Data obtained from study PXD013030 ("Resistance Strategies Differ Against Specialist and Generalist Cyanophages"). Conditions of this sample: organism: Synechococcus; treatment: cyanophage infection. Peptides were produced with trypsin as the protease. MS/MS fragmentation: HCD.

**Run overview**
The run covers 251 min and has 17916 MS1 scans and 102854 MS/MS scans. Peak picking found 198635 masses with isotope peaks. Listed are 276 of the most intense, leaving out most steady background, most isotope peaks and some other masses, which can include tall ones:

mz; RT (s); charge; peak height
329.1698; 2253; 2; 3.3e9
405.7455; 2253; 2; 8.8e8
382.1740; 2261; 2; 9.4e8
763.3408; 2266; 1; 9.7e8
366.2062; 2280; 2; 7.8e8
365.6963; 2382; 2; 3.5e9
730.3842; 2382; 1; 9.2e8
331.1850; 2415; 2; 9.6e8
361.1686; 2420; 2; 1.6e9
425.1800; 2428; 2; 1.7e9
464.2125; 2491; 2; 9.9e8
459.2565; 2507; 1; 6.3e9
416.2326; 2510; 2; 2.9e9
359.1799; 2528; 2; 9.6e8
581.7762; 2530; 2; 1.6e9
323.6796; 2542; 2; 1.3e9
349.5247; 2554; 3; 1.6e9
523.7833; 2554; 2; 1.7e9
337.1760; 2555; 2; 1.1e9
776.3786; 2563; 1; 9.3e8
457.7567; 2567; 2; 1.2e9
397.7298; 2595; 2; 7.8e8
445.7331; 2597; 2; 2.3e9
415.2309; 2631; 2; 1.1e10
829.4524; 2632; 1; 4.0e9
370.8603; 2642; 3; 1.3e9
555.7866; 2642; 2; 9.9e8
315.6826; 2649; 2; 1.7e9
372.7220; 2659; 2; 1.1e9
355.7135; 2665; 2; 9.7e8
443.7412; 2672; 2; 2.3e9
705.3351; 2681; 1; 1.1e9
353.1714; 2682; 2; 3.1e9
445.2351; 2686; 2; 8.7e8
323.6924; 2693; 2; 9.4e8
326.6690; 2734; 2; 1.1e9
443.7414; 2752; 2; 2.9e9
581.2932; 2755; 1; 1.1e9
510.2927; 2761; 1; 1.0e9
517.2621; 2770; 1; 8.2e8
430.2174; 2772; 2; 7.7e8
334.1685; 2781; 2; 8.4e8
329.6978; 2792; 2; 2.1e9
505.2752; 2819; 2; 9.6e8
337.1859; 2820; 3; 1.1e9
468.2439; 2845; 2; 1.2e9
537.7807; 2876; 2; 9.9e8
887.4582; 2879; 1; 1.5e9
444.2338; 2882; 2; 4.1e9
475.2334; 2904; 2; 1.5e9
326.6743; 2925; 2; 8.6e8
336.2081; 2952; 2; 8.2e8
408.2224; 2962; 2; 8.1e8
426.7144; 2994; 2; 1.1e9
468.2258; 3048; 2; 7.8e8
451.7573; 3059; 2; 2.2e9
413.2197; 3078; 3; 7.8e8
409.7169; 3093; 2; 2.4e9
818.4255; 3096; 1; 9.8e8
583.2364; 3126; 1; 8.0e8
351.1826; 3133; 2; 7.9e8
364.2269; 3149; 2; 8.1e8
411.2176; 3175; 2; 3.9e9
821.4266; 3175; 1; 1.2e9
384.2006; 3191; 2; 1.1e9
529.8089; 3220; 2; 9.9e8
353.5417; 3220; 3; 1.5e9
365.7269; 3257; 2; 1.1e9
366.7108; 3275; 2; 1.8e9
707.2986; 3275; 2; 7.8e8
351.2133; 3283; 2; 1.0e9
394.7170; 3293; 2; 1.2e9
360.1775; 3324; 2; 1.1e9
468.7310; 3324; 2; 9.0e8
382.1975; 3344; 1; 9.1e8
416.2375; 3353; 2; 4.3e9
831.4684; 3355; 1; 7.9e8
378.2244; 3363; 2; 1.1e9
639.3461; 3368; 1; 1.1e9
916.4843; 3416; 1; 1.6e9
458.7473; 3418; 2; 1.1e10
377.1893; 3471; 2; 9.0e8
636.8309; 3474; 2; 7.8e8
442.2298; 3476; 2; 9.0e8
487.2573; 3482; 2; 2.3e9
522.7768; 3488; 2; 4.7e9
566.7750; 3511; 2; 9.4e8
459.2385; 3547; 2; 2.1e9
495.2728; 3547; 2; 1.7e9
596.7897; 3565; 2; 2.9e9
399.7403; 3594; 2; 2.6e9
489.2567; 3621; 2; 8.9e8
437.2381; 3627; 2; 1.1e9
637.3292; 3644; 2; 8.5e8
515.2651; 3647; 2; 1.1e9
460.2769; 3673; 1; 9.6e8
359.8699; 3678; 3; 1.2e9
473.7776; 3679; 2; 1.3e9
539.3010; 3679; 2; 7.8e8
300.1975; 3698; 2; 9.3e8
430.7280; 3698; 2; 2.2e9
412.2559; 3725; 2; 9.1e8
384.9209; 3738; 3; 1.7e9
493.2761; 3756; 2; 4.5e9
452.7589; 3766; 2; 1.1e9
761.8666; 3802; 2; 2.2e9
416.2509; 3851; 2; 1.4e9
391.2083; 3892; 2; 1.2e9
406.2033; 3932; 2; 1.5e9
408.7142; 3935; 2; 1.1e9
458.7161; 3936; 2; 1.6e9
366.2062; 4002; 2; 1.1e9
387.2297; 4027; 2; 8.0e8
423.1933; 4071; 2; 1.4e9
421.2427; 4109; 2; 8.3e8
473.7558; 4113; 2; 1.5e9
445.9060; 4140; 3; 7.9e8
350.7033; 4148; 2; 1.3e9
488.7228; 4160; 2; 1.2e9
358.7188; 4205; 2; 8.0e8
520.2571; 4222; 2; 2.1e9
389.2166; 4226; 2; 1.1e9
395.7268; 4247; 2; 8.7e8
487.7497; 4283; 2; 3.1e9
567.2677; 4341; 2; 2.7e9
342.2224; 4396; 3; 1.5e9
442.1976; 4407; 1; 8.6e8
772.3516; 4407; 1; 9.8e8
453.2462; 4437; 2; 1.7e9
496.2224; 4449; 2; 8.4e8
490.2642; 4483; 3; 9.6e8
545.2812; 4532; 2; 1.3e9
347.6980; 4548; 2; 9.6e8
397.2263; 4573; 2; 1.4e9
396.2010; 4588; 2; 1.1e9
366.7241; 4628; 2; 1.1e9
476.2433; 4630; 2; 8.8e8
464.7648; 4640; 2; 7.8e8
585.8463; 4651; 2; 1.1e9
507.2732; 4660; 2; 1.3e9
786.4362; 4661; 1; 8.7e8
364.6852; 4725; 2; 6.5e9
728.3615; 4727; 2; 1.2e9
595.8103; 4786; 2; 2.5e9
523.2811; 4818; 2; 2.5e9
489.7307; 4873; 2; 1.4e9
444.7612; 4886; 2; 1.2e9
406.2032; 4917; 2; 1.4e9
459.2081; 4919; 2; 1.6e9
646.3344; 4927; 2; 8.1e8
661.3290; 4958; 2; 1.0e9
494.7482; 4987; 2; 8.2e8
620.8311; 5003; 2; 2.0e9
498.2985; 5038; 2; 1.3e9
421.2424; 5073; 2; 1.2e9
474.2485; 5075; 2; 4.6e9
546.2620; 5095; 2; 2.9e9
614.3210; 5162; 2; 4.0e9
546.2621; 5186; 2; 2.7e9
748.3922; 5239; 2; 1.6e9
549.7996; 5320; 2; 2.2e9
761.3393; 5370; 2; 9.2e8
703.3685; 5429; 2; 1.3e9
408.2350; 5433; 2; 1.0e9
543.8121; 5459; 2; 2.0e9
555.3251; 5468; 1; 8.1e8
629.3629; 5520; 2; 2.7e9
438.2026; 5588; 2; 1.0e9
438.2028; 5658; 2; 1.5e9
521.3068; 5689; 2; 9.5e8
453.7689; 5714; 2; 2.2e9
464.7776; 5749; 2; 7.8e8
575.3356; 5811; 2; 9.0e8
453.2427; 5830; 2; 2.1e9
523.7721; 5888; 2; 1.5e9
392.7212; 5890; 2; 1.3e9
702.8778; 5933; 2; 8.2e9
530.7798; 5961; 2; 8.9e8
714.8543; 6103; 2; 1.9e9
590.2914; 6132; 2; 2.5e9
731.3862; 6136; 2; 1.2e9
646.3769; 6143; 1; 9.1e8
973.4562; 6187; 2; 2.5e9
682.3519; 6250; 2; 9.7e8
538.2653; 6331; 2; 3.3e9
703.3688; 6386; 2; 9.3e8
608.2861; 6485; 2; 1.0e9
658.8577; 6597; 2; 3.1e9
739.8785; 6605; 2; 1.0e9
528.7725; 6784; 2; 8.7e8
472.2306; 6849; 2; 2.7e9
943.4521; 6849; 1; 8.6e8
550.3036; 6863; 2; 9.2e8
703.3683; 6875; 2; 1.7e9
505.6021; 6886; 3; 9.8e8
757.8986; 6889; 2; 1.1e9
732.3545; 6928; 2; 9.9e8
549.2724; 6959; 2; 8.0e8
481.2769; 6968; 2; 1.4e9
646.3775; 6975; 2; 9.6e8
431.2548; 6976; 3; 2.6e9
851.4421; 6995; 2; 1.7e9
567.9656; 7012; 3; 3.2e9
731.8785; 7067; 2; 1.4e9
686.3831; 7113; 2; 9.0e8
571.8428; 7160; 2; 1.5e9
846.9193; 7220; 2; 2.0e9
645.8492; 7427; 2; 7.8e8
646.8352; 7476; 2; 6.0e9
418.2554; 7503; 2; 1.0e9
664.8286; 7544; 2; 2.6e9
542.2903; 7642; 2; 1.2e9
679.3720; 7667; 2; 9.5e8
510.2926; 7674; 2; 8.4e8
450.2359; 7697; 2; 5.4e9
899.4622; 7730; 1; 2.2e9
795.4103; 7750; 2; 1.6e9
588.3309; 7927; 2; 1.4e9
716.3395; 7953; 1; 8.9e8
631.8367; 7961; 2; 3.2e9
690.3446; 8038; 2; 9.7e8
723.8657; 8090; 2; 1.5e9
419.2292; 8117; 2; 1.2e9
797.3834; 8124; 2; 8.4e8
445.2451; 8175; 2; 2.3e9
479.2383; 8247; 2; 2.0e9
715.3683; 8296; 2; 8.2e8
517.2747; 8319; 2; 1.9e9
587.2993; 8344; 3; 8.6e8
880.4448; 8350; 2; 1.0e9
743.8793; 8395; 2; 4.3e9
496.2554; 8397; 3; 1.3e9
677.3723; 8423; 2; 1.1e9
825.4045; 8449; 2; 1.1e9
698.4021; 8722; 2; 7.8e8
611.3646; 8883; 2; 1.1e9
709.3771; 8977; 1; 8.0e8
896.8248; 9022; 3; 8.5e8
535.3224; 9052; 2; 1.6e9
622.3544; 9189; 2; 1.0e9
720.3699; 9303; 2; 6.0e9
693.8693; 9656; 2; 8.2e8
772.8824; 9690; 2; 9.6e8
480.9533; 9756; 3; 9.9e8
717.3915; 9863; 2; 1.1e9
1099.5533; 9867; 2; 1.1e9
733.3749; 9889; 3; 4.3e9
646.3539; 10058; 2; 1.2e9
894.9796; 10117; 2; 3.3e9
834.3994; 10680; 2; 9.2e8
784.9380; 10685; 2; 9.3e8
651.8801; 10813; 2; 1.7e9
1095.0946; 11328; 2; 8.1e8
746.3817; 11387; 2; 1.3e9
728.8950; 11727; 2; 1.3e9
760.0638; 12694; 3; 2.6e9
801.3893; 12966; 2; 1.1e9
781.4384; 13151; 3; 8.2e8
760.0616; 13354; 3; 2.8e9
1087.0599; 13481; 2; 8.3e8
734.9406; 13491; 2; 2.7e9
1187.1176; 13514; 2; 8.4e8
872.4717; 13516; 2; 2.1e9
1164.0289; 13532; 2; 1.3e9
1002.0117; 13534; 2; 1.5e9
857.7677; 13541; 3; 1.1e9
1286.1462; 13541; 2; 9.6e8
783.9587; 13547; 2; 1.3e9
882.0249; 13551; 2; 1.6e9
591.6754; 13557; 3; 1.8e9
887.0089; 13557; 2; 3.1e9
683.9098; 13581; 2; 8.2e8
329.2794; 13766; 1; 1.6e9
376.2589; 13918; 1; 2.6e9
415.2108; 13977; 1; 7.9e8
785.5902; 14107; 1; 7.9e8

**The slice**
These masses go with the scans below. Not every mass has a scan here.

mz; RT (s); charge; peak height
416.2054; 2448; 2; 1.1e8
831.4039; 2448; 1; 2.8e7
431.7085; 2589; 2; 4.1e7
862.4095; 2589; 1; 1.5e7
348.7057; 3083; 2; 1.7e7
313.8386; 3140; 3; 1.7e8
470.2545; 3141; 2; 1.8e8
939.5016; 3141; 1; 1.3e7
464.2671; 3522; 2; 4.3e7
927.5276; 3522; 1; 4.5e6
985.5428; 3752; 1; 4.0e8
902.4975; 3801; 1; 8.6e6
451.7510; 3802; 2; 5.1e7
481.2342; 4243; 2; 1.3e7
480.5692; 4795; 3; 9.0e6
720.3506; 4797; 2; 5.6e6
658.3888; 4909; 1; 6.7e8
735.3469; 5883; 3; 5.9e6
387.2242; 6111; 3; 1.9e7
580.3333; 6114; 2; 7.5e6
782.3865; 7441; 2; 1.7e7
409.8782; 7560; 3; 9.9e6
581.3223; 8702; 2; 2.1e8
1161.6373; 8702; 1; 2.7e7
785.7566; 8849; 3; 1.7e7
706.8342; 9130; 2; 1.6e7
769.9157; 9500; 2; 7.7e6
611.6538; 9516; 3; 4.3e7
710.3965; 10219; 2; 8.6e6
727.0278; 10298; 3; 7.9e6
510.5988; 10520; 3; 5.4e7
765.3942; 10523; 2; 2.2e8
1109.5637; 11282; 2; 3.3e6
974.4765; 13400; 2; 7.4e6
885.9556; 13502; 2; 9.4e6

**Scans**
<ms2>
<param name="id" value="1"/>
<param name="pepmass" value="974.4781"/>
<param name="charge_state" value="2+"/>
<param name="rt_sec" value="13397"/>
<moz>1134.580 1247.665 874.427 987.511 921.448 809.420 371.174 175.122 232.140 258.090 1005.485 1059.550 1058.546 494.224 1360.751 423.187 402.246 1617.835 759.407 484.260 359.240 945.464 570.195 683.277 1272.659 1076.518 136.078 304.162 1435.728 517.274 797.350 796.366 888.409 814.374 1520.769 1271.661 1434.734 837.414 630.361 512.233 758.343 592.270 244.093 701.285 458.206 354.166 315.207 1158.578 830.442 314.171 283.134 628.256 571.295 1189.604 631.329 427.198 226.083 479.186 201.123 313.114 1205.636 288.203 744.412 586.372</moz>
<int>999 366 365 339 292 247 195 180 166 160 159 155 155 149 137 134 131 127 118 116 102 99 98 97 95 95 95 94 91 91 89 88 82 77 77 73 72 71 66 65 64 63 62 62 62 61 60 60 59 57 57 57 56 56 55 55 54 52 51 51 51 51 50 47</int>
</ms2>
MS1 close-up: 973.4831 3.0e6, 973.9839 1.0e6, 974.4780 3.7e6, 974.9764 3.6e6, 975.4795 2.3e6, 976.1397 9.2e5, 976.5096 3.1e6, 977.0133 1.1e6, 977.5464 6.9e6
Likeliest peptide: ENSPC(+57.02)LIFIDEIDAVGR
Match probability: 99%
Peak assignments:
175.122,y1
226.083,b2-H2O
232.140,y2
244.093,b2
258.090,internal PC(+57.02)
313.114,b3-H2O
371.174,internal PC(+57.02)L
402.246,y4
458.206,internal SPC(+57.02)L
484.260,internal PC(+57.02)LI
517.274,y5
570.195,b5-H2O
630.361,y6
631.329,internal PC(+57.02)LIF
683.277,b6-H2O
744.412,internal PC(+57.02)LIFI
759.407,y7
796.366,b7-H2O
797.350,b7-NH3
809.420,y14^2
814.374,b7
874.427,y8
987.511,y9
1134.580,y10
1247.665,y11
1360.751,y12
1520.769,y13
1617.835,y14

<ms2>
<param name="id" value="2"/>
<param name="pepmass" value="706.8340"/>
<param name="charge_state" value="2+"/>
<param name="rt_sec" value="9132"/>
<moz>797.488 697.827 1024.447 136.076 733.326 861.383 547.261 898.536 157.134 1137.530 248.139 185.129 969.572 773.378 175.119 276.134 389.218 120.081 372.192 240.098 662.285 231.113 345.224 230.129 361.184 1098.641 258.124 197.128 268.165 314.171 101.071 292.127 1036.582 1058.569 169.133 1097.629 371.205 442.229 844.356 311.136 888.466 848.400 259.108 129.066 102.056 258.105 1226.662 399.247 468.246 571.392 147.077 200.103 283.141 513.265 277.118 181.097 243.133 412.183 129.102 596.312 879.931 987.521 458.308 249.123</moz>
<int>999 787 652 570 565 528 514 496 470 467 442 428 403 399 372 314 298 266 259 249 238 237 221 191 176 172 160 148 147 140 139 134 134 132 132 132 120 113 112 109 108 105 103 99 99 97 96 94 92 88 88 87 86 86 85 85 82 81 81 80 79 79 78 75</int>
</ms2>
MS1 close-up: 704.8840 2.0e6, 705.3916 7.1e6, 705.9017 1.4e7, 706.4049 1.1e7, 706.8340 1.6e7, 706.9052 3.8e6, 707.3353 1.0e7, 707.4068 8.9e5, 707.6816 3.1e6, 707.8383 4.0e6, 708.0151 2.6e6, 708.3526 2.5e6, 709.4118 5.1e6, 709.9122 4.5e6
Likeliest peptide: QFLYQADWGER
Match probability: 99%
Peak assignments:
101.071,a1
102.056,Imm-E
120.081,Imm-F
136.076,Imm-Y
175.119,y1
200.103,internal QA
248.139,a2
258.124,b2-H2O
259.108,b2-NH3
276.134,b2
292.127,internal YQ
361.184,y3
371.205,b3-H2O
372.192,b3-NH3
389.218,b3
547.261,y4
662.285,y5
697.827,parent-H2O^2
733.326,y6
844.356,y7-NH3
848.400,b7-H2O
861.383,y7
1024.447,y8
1137.530,y9

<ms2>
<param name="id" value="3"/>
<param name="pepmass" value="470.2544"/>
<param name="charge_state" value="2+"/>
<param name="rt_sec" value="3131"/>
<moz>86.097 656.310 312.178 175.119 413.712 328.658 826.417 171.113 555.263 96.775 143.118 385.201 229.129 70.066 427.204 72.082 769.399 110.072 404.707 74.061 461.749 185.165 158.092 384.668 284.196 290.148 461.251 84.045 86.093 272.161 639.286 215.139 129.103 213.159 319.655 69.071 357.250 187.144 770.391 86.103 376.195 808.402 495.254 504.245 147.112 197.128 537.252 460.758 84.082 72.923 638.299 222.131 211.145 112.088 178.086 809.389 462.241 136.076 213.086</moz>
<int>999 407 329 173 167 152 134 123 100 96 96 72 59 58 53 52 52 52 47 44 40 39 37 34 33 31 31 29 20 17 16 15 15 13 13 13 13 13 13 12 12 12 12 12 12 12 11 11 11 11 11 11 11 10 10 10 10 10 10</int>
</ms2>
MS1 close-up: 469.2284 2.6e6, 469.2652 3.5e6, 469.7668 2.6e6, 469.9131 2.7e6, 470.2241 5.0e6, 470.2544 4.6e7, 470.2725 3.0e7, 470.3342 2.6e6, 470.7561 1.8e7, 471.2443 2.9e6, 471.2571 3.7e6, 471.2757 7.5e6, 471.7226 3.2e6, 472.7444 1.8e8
Likeliest peptide: LGITQDHR
Match probability: 99%
Peak assignments:
74.061,Imm-T
84.045,Imm-Q-NH3
86.097,Imm-L/I
110.072,Imm-H
112.088,Imm-R-NH3
143.118,a2
158.092,y1-NH3
171.113,b2
175.119,y1
187.144,internal IT-CO
197.128,internal IT-H2O
215.139,internal IT
272.161,internal GIT
284.196,b3
312.178,y2
319.655,y5-H2O^2
328.658,y5^2
376.195,y6-H2O^2
385.201,y6^2
404.707,y7-H2O^2
413.712,y7^2
427.204,y3
461.251,parent-H2O^2
537.252,y4-H2O
555.263,y4
638.299,y5-H2O
639.286,y5-NH3
656.310,y5
769.399,y6
808.402,y7-H2O
809.389,y7-NH3
826.417,y7

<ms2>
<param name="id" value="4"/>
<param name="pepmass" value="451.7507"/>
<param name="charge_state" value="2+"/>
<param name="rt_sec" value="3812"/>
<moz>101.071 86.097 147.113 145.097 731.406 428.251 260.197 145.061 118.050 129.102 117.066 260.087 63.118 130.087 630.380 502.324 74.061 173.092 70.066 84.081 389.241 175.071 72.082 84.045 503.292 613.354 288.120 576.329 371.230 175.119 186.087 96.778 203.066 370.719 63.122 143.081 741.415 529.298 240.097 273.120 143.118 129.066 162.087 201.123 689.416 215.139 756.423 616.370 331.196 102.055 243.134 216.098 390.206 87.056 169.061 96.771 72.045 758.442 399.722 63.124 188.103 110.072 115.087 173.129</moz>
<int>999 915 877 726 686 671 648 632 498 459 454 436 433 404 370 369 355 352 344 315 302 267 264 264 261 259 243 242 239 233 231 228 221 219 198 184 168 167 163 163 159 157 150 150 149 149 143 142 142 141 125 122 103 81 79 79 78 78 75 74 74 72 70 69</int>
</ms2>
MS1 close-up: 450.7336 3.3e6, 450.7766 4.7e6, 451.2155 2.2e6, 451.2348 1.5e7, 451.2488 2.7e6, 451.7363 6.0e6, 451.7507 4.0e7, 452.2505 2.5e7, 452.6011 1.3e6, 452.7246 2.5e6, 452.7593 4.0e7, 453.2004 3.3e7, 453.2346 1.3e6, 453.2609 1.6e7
Likeliest peptide: ANSQLEIK
Match probability: 95%
Peak assignments:
84.045,Imm-E-H2O
84.081,Imm-K-NH3
86.097,Imm-L/I
87.056,Imm-N
101.071,Imm-Q
102.055,Imm-E
129.102,y1-H2O
130.087,y1-NH3
147.113,y1
169.061,b2-NH3
186.087,b2
260.197,y2
273.120,b3
371.230,y3-H2O
389.241,y3
502.324,y4
613.354,y5-NH3
630.380,y5

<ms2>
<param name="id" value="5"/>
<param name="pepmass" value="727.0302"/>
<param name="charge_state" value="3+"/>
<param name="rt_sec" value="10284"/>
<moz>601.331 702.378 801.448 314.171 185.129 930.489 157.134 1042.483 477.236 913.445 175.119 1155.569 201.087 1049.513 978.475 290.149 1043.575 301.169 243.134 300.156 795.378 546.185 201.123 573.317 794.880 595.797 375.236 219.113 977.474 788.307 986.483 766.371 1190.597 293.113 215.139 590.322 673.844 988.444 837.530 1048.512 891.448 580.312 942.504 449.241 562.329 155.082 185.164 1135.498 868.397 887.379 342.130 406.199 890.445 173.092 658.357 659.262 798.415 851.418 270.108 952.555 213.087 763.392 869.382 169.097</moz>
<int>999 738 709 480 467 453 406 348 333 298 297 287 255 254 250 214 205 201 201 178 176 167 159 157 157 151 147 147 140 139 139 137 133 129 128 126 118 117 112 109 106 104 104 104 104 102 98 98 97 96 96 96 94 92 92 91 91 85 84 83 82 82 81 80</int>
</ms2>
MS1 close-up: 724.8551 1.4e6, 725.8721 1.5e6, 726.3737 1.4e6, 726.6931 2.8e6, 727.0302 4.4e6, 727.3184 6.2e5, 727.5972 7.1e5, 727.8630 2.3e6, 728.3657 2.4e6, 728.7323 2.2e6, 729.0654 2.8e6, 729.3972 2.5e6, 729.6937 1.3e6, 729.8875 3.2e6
Likeliest peptide: ALEYIGPDEM(+15.99)LEVTPESIR via the M+1 peak
Match probability: 95%
Peak assignments:
155.082,internal GP
157.134,a2
175.119,y1
185.129,b2
201.123,internal VT
213.087,internal PD
215.139,internal LE-CO
243.134,internal LE
270.108,internal GPD
293.113,internal EY
301.169,y5^2
314.171,b3
342.130,internal PDE
375.236,y3
406.199,internal LEY
449.241,a4
477.236,b4
590.322,b5
601.331,y5
702.378,y6
766.371,y13^2
794.880,y14^2
795.378,y14^2+i
801.448,y7
851.418,y15^2
930.489,y8
1043.575,y9
1135.498,b10

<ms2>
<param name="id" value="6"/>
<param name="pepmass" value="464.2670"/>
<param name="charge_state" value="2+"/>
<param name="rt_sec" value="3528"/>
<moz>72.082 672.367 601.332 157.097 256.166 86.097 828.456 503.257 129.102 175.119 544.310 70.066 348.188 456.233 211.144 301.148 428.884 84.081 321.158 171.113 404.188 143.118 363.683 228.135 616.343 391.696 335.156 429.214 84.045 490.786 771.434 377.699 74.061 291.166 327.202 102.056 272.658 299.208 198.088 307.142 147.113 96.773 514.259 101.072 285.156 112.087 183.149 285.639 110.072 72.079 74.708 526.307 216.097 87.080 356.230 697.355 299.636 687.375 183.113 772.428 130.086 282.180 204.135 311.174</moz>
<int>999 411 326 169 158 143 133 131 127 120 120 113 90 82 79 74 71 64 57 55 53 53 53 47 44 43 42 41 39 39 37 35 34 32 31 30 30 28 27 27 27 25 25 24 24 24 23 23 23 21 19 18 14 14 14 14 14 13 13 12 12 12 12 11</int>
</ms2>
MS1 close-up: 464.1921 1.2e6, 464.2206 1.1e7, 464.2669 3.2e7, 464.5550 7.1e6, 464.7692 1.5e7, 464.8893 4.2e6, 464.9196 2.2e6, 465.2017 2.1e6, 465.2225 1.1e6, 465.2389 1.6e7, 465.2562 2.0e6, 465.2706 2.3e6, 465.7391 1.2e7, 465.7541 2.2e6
Likeliest peptide: VGVAGPVGSGK
Match probability: 99%
Peak assignments:
70.066,Imm-P
72.082,Imm-V
84.081,Imm-K-NH3
129.102,a2
130.086,y1-NH3
143.118,internal VA-CO
147.113,y1
157.097,b2
171.113,internal VA
204.135,y2
228.135,internal GVA
256.166,b3
272.658,y6^2
285.156,internal GVAG
291.166,y3
299.208,a4
301.148,internal VGSG
311.174,internal GPVG
327.202,b4
348.188,y4
544.310,y6
601.332,y7
672.367,y8
771.434,y9
828.456,y10

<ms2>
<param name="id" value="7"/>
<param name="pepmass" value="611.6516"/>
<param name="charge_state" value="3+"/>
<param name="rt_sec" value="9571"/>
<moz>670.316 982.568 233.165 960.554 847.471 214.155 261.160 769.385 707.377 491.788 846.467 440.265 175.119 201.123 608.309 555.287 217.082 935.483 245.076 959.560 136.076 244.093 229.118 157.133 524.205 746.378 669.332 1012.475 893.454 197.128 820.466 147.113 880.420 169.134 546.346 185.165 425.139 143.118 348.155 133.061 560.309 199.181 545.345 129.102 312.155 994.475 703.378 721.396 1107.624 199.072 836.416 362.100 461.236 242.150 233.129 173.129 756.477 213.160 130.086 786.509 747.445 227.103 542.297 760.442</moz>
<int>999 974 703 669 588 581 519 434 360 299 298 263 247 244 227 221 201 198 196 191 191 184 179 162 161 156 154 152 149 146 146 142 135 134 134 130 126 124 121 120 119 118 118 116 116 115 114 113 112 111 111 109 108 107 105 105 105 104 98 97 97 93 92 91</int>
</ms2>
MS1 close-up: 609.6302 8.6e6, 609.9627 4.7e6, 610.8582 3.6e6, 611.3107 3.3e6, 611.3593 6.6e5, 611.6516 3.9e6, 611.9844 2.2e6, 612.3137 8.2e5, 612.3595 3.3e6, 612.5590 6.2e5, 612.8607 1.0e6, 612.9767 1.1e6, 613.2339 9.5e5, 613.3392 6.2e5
Likeliest peptide: not identified

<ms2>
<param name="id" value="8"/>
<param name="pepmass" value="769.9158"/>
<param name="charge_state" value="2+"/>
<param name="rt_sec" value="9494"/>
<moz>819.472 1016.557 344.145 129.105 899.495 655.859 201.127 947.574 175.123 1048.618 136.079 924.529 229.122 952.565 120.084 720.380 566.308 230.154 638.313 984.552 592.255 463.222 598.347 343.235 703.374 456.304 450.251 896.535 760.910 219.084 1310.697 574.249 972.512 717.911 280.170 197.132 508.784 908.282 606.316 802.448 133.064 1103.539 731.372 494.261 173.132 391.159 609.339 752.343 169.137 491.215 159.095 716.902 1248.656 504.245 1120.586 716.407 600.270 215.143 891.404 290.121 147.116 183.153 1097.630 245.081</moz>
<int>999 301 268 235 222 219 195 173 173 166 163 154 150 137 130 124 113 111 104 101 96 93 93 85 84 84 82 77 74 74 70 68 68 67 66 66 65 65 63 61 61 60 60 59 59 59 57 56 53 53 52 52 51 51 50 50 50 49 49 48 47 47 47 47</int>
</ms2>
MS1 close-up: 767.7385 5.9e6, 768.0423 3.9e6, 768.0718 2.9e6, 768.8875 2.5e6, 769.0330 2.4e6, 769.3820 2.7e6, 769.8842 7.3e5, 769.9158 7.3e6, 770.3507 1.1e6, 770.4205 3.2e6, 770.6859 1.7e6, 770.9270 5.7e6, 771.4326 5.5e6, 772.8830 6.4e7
Likeliest peptide: VEDFTKPLSLSFR
Match probability: 99%
Peak assignments:
201.127,a2
229.122,b2
344.145,b3
463.222,a4
491.215,b4
574.249,b5-H2O
592.255,b5
598.347,y10^2
609.339,y5
655.859,y11^2
720.380,y12^2
760.910,parent-H2O^2
802.448,y7-NH3
819.472,y7
947.574,y8
1048.618,y9
1310.697,y11

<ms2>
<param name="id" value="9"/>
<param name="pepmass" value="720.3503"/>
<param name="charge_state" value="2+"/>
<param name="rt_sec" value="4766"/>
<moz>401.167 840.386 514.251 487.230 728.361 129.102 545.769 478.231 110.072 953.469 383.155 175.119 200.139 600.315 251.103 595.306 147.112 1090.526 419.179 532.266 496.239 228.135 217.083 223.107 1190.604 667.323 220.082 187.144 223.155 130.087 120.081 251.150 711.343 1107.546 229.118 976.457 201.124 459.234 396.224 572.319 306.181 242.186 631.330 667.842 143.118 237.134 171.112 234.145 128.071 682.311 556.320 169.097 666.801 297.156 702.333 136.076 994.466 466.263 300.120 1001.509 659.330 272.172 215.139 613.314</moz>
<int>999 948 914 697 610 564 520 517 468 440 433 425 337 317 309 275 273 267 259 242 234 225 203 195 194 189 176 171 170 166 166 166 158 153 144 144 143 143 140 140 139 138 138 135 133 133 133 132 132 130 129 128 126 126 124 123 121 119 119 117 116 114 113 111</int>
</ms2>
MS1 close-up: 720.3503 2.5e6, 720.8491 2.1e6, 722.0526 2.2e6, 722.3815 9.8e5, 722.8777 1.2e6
Likeliest peptide: SYVHIGTGNYNSK
Match probability: 99%
Peak assignments:
110.072,Imm-H
129.102,y1-H2O
130.087,y1-NH3
136.076,Imm-Y
147.112,y1
223.107,a2
234.145,y2
251.103,b2
459.234,a4
487.230,b4
545.769,y10^2
572.319,a5
595.306,y11^2
600.315,b5
682.311,y6
711.343,parent-H2O^2
840.386,y8
953.469,y9
1090.526,y10

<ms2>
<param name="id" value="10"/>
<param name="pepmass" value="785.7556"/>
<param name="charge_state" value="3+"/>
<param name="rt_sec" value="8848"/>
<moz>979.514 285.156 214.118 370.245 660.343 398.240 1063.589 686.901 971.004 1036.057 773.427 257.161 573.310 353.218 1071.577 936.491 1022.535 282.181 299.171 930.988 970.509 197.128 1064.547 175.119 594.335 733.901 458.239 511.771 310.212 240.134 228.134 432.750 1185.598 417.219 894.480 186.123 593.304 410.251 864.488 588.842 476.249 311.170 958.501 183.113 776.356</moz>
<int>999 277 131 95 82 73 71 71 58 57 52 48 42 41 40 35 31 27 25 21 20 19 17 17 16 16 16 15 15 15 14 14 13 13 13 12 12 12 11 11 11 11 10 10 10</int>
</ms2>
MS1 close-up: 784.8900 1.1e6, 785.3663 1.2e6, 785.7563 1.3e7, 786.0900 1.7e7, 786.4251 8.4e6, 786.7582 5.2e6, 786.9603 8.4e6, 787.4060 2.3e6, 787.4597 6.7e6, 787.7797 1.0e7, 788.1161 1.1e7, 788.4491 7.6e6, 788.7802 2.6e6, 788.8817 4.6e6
Likeliest peptide: GGVAIPGVR(+14.02)PGSATANYLSGVQNR
Match probability: 25%
Peak assignments:
175.119,y1
186.123,a3
214.118,b3
228.134,internal VQ
257.161,a4
282.181,internal AIP
285.156,b4
370.245,a5
398.240,b5
417.219,y3
573.310,y5
660.343,y6
773.427,y7
930.988,y18^2
936.491,y8
970.509,y19-H2O^2
971.004,y19-NH3^2
979.514,y19^2
1036.057,y20^2
1071.577,y21^2

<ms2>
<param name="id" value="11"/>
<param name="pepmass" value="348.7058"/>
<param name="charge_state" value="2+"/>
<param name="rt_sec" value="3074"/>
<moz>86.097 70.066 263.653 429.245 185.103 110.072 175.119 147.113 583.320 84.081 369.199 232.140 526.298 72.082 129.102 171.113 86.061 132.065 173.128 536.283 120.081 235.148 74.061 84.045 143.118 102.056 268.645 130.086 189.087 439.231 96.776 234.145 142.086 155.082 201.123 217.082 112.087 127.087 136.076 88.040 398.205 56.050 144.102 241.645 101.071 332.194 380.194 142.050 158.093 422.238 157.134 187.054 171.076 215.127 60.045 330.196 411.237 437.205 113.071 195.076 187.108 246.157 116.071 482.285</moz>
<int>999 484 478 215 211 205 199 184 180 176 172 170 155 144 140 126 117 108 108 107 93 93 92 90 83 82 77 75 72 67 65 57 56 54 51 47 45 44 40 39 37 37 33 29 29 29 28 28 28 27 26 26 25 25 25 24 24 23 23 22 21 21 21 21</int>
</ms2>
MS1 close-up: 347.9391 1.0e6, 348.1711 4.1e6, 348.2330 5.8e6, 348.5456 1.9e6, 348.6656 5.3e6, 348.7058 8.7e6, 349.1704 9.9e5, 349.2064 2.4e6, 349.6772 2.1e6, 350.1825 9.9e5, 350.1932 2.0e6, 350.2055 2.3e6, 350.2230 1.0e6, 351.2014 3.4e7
Likeliest peptide: LGPPGAGK
Match probability: 65%
Other candidates: IGPPGAGK [35%]
The sequence fits with Ile and with Leu.
Peak assignments for the first candidate:
70.066,Imm-P
84.081,Imm-K-NH3
86.097,Imm-L/I
127.087,internal GP-CO
129.102,y1-H2O
130.086,y1-NH3
143.118,a2
147.113,y1
155.082,internal GP
171.113,b2
187.108,y2-NH3
215.127,y5^2
263.653,y6^2
332.194,y4
380.194,internal PPGAG
422.238,b5
429.245,y5
526.298,y6
583.320,y7

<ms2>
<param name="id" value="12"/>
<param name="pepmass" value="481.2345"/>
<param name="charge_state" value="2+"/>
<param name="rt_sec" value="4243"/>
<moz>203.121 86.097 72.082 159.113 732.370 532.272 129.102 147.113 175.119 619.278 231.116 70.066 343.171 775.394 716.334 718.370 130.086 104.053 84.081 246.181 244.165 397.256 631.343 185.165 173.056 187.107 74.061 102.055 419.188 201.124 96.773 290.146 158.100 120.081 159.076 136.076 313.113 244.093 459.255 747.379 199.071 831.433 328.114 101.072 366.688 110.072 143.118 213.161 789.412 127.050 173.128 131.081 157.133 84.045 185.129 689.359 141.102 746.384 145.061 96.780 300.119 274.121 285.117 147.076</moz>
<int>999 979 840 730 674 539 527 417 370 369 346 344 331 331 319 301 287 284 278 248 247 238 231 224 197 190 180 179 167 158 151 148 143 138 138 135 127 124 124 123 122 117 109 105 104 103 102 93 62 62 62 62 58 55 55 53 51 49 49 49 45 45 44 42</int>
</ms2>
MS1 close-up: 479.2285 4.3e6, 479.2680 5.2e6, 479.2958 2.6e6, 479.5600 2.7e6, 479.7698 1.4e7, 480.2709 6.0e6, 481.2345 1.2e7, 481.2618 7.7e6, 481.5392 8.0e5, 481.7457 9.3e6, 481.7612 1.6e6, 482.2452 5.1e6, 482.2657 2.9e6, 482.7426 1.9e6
Likeliest peptide: GDASVLEDR
Match probability: 99%
Peak assignments:
72.082,Imm-V
84.045,Imm-E-H2O
86.097,Imm-L/I
102.055,Imm-E
145.061,a2
173.056,b2
175.119,y1
244.093,b3
290.146,y2
313.113,b4-H2O
419.188,y3
532.272,y4
631.343,y5
718.370,y6
789.412,y7

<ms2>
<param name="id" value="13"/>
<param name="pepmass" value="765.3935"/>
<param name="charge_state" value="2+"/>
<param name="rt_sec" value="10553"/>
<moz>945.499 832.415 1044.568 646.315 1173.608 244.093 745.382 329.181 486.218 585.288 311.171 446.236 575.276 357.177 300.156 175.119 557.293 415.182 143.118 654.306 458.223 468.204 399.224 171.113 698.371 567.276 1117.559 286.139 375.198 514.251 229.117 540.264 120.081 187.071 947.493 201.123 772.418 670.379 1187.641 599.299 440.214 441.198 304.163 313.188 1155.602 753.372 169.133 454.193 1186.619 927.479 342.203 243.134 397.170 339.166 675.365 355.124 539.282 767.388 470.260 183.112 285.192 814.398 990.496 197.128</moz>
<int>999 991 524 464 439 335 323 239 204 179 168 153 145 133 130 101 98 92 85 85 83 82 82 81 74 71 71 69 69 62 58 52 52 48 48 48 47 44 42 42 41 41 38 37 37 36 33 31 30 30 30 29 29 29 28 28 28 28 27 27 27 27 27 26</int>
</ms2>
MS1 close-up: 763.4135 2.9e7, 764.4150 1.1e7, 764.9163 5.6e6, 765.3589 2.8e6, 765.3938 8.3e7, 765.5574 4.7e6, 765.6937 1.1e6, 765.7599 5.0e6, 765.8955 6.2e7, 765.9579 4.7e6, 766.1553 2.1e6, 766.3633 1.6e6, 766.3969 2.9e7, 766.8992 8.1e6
Likeliest peptide: ADGLEVLSVAEAAER
Match probability: 99%
Peak assignments:
143.118,internal GL-CO
171.113,internal GL
175.119,y1
183.112,internal LS-H2O
187.071,b2
201.123,internal LS
229.117,internal EV
243.134,internal LE
244.093,b3
286.139,internal DGL
300.156,internal GLE
304.163,y2
329.181,a4
339.166,b4-H2O
342.203,internal LEV
357.177,b4
375.198,y3
399.224,internal GLEV
415.182,internal DGLE
446.236,y4
458.223,a5
468.204,b5-H2O
486.218,b5
557.293,a6
567.276,b6-H2O
575.276,y5
585.288,b6
646.315,y6
670.379,a7
698.371,b7
745.382,y7
767.388,b8-H2O
814.398,y8-H2O
832.415,y8
945.499,y9
1044.568,y10
1173.608,y11

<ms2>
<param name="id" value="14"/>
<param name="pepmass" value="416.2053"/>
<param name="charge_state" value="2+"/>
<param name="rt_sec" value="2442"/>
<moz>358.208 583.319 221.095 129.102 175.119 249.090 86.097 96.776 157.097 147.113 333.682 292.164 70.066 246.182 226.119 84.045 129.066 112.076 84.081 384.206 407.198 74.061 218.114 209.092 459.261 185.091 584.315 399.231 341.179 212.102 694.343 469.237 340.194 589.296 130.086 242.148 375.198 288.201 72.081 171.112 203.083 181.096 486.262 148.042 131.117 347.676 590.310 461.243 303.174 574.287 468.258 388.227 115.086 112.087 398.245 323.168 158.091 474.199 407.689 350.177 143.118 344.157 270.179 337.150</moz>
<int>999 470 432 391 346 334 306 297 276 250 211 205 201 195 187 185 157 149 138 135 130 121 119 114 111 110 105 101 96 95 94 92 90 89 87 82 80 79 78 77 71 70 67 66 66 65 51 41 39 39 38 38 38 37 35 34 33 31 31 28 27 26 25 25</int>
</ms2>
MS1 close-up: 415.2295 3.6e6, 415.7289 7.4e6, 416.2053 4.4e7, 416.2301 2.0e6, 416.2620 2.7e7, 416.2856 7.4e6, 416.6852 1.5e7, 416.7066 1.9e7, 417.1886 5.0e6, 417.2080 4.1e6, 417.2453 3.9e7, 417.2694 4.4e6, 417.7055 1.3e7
Likeliest peptide: M(+15.99)TPQPNK
Match probability: 95%
Peak assignments:
70.066,Imm-P
74.061,Imm-T
84.045,Imm-Q-NH3
84.081,Imm-K-NH3
129.102,y1-H2O
130.086,y1-NH3
147.113,y1
185.091,b2-CH4SO
212.102,internal PN
221.095,a2
226.119,internal PQ
249.090,b2
292.164,y5^2
333.682,y6-H2O^2
341.179,y3-NH3
358.208,y3
384.206,parent-CH4SO^2
407.198,parent-H2O^2
407.689,parent-NH3^2
468.258,y4-H2O
469.237,y4-NH3
474.199,b4
486.262,y4
583.319,y5

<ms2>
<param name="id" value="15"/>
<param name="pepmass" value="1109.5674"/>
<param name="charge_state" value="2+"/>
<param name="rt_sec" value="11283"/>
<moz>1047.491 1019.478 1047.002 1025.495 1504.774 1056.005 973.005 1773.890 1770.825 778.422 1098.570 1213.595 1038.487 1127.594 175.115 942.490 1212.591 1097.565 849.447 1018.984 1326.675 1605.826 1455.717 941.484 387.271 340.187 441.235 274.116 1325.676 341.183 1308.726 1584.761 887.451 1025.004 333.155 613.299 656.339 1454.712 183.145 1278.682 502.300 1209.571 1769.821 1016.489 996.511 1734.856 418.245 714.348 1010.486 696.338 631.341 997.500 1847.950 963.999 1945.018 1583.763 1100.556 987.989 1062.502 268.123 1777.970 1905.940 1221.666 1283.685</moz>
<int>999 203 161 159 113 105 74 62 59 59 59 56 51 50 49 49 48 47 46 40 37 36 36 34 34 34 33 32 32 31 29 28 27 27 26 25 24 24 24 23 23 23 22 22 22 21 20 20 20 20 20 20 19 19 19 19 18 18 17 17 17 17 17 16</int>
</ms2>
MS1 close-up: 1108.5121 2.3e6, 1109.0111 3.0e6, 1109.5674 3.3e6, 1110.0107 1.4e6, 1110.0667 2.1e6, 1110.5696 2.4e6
Likeliest peptide: IC(+57.02)PIETPEGPNAGLIGSLATHA
Match probability: 90%
Peak assignments:
613.299,b5
656.339,y7
696.338,b6-H2O
714.348,b6
963.999,y20-H2O^2
973.005,y20^2
1100.556,parent-H2O^2
1221.666,y13
1278.682,y14
1504.774,y16
1605.826,y17
1734.856,y18
1847.950,y19
1945.018,y20

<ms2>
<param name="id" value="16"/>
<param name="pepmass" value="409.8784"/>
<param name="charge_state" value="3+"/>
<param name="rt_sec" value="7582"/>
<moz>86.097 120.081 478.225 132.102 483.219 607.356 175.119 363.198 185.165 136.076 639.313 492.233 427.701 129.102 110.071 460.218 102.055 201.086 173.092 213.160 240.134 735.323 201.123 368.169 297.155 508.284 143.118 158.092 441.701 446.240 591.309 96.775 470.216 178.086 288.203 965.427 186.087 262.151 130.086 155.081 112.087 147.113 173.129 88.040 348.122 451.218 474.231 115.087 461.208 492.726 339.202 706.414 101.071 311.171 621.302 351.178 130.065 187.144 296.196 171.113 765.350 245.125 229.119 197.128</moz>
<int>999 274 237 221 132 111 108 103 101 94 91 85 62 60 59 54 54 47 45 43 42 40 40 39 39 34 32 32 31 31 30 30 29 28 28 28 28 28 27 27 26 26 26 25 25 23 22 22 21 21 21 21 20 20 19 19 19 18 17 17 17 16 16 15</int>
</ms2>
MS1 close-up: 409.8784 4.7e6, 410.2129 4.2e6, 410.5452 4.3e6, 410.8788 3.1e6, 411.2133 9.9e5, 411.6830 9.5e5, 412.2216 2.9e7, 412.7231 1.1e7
Likeliest peptide: AEM(+15.99)LHHFTIL
Match probability: 99%
Peak assignments:
86.097,Imm-L/I
102.055,Imm-E
110.071,Imm-H
120.081,Imm-F
132.102,y1
173.092,a2
201.086,b2
348.122,b3
368.169,b6^2
441.701,b7^2
461.208,b4
483.219,b8-H2O^2
735.323,b6
965.427,b8-H2O

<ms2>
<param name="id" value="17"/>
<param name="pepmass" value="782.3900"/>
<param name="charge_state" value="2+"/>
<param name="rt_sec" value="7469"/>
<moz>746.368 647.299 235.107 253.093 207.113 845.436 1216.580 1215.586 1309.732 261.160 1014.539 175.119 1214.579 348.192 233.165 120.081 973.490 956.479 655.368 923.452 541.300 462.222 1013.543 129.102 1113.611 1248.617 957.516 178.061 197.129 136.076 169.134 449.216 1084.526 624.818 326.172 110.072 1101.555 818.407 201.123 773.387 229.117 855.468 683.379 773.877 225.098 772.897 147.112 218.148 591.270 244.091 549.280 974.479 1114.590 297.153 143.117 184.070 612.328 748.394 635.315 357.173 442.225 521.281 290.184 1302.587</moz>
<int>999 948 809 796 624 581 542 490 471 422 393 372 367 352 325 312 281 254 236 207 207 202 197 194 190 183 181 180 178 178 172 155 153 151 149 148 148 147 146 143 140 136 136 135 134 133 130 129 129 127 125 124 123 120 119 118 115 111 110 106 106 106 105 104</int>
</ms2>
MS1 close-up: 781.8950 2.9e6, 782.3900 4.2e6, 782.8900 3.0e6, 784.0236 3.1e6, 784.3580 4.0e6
Likeliest peptide: no confident match

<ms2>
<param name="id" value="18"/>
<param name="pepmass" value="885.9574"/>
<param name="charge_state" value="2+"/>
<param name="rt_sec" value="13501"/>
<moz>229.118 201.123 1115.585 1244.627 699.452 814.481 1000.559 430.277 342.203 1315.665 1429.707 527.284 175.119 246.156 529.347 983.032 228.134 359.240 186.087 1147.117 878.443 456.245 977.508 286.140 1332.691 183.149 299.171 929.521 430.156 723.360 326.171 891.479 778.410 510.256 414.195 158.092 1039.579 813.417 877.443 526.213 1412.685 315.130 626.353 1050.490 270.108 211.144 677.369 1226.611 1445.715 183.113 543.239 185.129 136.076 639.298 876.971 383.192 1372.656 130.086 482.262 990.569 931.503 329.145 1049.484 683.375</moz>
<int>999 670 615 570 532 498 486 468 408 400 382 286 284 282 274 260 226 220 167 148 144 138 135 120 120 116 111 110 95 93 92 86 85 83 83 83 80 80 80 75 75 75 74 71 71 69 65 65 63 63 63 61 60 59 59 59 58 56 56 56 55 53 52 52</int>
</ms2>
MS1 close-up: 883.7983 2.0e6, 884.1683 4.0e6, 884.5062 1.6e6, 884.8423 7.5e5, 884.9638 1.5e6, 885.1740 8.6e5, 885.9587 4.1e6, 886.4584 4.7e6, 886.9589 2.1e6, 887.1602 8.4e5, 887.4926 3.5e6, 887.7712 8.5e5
Likeliest peptide: no confident match

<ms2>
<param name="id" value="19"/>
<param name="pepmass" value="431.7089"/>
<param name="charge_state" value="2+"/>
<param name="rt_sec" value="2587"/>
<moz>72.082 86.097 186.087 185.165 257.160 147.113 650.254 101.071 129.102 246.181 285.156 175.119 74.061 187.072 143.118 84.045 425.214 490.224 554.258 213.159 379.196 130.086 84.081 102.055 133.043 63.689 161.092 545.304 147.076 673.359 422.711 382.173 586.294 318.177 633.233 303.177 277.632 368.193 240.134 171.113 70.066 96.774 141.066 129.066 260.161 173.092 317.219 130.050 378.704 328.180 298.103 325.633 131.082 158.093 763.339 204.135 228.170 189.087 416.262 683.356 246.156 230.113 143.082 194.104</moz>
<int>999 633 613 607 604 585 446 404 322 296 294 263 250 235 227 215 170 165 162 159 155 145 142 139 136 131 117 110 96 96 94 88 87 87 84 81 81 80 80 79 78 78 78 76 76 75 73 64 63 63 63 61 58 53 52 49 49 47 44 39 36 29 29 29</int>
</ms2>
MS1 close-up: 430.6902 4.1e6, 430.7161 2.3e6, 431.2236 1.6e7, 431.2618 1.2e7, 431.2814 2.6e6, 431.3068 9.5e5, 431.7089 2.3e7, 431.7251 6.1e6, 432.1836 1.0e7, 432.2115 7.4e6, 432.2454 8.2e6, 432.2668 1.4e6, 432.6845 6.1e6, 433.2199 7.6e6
Likeliest peptide: VLC(+57.02)GDNGK
Match probability: 90%
Peak assignments:
72.082,Imm-V
84.081,Imm-K-NH3
86.097,Imm-L/I
129.102,y1-H2O
130.086,y1-NH3
133.043,Imm-C(cam)
147.113,y1
185.165,a2
204.135,y2
213.159,b2
318.177,y3
325.633,y6^2
382.173,y7^2
490.224,y5
633.233,y6-NH3
650.254,y6
763.339,y7

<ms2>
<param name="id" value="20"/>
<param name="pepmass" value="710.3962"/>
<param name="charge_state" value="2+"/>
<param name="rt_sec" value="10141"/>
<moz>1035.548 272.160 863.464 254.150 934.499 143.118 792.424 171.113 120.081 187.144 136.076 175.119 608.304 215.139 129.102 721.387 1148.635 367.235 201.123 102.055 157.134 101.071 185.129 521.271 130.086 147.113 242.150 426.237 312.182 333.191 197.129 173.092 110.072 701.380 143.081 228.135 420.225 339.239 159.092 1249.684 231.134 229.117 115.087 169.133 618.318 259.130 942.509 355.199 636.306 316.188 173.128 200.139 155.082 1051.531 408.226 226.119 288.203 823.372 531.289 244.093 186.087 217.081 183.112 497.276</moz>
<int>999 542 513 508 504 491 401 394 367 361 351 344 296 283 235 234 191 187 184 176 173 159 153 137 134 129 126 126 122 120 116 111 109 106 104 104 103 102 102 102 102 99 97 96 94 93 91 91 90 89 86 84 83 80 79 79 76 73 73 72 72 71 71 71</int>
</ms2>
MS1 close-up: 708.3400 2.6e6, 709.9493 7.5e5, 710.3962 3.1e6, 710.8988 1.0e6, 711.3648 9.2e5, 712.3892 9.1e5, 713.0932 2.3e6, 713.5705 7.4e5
Likeliest peptide: GITITAAAISTSWK
Match probability: 99%
Peak assignments:
115.087,internal AA-CO
129.102,y1-H2O
130.086,y1-NH3
143.081,internal AA
143.118,a2
147.113,y1
155.082,internal TA-H2O
157.134,internal AI-CO
159.092,Imm-W
171.113,b2
173.092,internal TA
173.128,internal IS-CO
183.112,internal IS-H2O
185.129,internal AI
187.144,internal IT-CO
197.129,internal IT-H2O
201.123,internal IS
215.139,internal IT
254.150,b3-H2O
272.160,b3
316.188,internal TIT
333.191,y2
367.235,b4-H2O
420.225,y3
521.271,y4
608.304,y5
721.387,y6
792.424,y7
863.464,y8
934.499,y9
1035.548,y10
1148.635,y11
1249.684,y12

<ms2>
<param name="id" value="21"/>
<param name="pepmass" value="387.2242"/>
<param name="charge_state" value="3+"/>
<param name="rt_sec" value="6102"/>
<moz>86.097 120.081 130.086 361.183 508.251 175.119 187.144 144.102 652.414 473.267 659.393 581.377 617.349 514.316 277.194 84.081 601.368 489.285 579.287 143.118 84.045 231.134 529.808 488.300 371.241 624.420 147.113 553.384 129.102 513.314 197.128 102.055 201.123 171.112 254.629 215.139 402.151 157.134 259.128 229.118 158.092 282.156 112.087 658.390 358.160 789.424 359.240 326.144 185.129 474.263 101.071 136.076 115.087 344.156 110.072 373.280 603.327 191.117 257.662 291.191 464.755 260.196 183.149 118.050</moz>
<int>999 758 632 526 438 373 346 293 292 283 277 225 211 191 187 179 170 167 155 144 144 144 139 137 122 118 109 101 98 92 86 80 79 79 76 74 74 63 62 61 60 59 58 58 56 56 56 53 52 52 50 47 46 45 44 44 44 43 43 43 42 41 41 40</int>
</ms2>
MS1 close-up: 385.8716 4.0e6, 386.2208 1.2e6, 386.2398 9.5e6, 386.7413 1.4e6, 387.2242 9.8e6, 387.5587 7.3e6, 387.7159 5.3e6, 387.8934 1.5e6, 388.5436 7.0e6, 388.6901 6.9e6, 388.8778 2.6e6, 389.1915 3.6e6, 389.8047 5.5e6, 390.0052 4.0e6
Likeliest peptide: R(+14.02)TVPLAFADR
Match probability: 85%
Peak assignments:
86.097,Imm-L/I
112.087,Imm-R-NH3
120.081,Imm-F
157.134,internal LA-CO
158.092,y1-NH3
175.119,y1
185.129,internal LA
197.128,internal VP
201.123,internal TV
254.629,y4^2
291.191,b5^2
344.156,y3-NH3
361.183,y3
371.241,b3
508.251,y4
553.384,a5
579.287,y5
581.377,b5
624.420,a6
652.414,b6
789.424,y7

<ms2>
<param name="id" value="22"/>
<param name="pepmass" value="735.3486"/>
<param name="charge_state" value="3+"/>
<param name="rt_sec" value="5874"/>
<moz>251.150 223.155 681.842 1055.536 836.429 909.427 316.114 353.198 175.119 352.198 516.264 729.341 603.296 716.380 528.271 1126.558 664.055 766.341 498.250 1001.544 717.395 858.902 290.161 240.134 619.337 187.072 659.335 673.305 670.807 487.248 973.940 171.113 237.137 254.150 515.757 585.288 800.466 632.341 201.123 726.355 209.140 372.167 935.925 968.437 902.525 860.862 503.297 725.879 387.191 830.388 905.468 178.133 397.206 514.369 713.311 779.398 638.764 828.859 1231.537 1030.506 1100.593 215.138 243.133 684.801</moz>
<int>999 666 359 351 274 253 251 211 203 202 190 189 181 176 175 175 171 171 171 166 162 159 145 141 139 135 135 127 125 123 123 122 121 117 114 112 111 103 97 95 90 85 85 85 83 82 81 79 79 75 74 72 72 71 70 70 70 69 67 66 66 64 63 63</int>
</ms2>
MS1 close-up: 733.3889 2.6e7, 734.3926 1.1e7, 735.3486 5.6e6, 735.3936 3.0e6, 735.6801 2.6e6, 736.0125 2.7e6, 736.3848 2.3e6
Likeliest peptide: unassigned

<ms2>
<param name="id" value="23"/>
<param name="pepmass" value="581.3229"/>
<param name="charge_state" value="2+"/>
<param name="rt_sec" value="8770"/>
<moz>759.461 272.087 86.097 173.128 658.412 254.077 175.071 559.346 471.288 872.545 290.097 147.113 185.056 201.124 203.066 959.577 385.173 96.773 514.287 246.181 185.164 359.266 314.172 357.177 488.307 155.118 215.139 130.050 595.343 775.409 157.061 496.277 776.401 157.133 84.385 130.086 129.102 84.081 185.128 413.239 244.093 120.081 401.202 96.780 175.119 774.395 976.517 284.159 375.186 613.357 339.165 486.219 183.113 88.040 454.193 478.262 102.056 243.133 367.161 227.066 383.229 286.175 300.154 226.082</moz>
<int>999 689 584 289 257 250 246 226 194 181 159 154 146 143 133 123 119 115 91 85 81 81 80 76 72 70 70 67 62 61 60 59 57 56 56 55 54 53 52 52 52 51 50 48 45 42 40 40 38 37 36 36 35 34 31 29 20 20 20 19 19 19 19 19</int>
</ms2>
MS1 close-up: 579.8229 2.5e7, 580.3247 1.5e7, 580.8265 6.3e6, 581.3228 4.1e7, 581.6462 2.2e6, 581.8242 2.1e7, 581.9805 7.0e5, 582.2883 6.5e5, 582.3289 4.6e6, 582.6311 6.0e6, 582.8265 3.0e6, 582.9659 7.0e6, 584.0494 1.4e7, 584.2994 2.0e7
Likeliest peptide: DSSLTVAELVK
Match probability: 99%
Peak assignments:
84.081,Imm-K-NH3
86.097,Imm-L/I
88.040,a1
102.056,Imm-E
129.102,y1-H2O
130.086,y1-NH3
147.113,y1
173.128,internal SL-CO
175.071,a2
183.113,internal SL-H2O
185.056,b2-H2O
201.124,internal SL
203.066,b2
215.139,internal LT
243.133,internal EL
246.181,y2
272.087,b3-H2O
290.097,b3
300.154,internal VAE
314.172,internal AEL
359.266,y3
385.173,b4-H2O
401.202,internal TVAE
413.239,internal VAEL
486.219,b5-H2O
488.307,y4
559.346,y5
658.412,y6
759.461,y7
872.545,y8
959.577,y9

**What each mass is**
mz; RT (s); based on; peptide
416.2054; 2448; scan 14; M(+15.99)TPQPNK
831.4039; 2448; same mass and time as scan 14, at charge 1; M(+15.99)TPQPNK
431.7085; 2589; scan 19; VLC(+57.02)GDNGK
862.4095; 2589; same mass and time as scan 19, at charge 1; VLC(+57.02)GDNGK
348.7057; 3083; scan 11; LGPPGAGK (I or L uncertain)
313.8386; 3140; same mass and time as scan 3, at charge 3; LGITQDHR
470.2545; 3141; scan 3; LGITQDHR
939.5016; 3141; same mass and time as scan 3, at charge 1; LGITQDHR
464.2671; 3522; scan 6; VGVAGPVGSGK
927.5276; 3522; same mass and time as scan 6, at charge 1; VGVAGPVGSGK
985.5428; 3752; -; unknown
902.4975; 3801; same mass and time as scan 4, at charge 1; ANSQLEIK
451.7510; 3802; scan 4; ANSQLEIK
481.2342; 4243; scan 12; GDASVLEDR
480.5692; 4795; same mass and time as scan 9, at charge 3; SYVHIGTGNYNSK
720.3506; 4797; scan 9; SYVHIGTGNYNSK
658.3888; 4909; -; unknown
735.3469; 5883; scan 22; unknown
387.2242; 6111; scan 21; R(+14.02)TVPLAFADR
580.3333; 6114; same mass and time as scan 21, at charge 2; R(+14.02)TVPLAFADR
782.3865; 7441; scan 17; unknown
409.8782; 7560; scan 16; AEM(+15.99)LHHFTIL
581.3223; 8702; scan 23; DSSLTVAELVK
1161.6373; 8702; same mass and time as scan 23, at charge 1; DSSLTVAELVK
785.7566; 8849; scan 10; GGVAIPGVR(+14.02)PGSATANYLSGVQNR (only a guess)
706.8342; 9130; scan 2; QFLYQADWGER
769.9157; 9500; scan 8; VEDFTKPLSLSFR
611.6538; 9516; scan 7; unknown
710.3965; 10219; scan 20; GITITAAAISTSWK
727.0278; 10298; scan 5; ALEYIGPDEM(+15.99)LEVTPESIR via the M+1 peak
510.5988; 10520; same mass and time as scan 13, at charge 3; ADGLEVLSVAEAAER
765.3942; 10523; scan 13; ADGLEVLSVAEAAER
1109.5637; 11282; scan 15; IC(+57.02)PIETPEGPNAGLIGSLATHA
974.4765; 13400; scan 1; ENSPC(+57.02)LIFIDEIDAVGR
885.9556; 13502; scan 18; unknown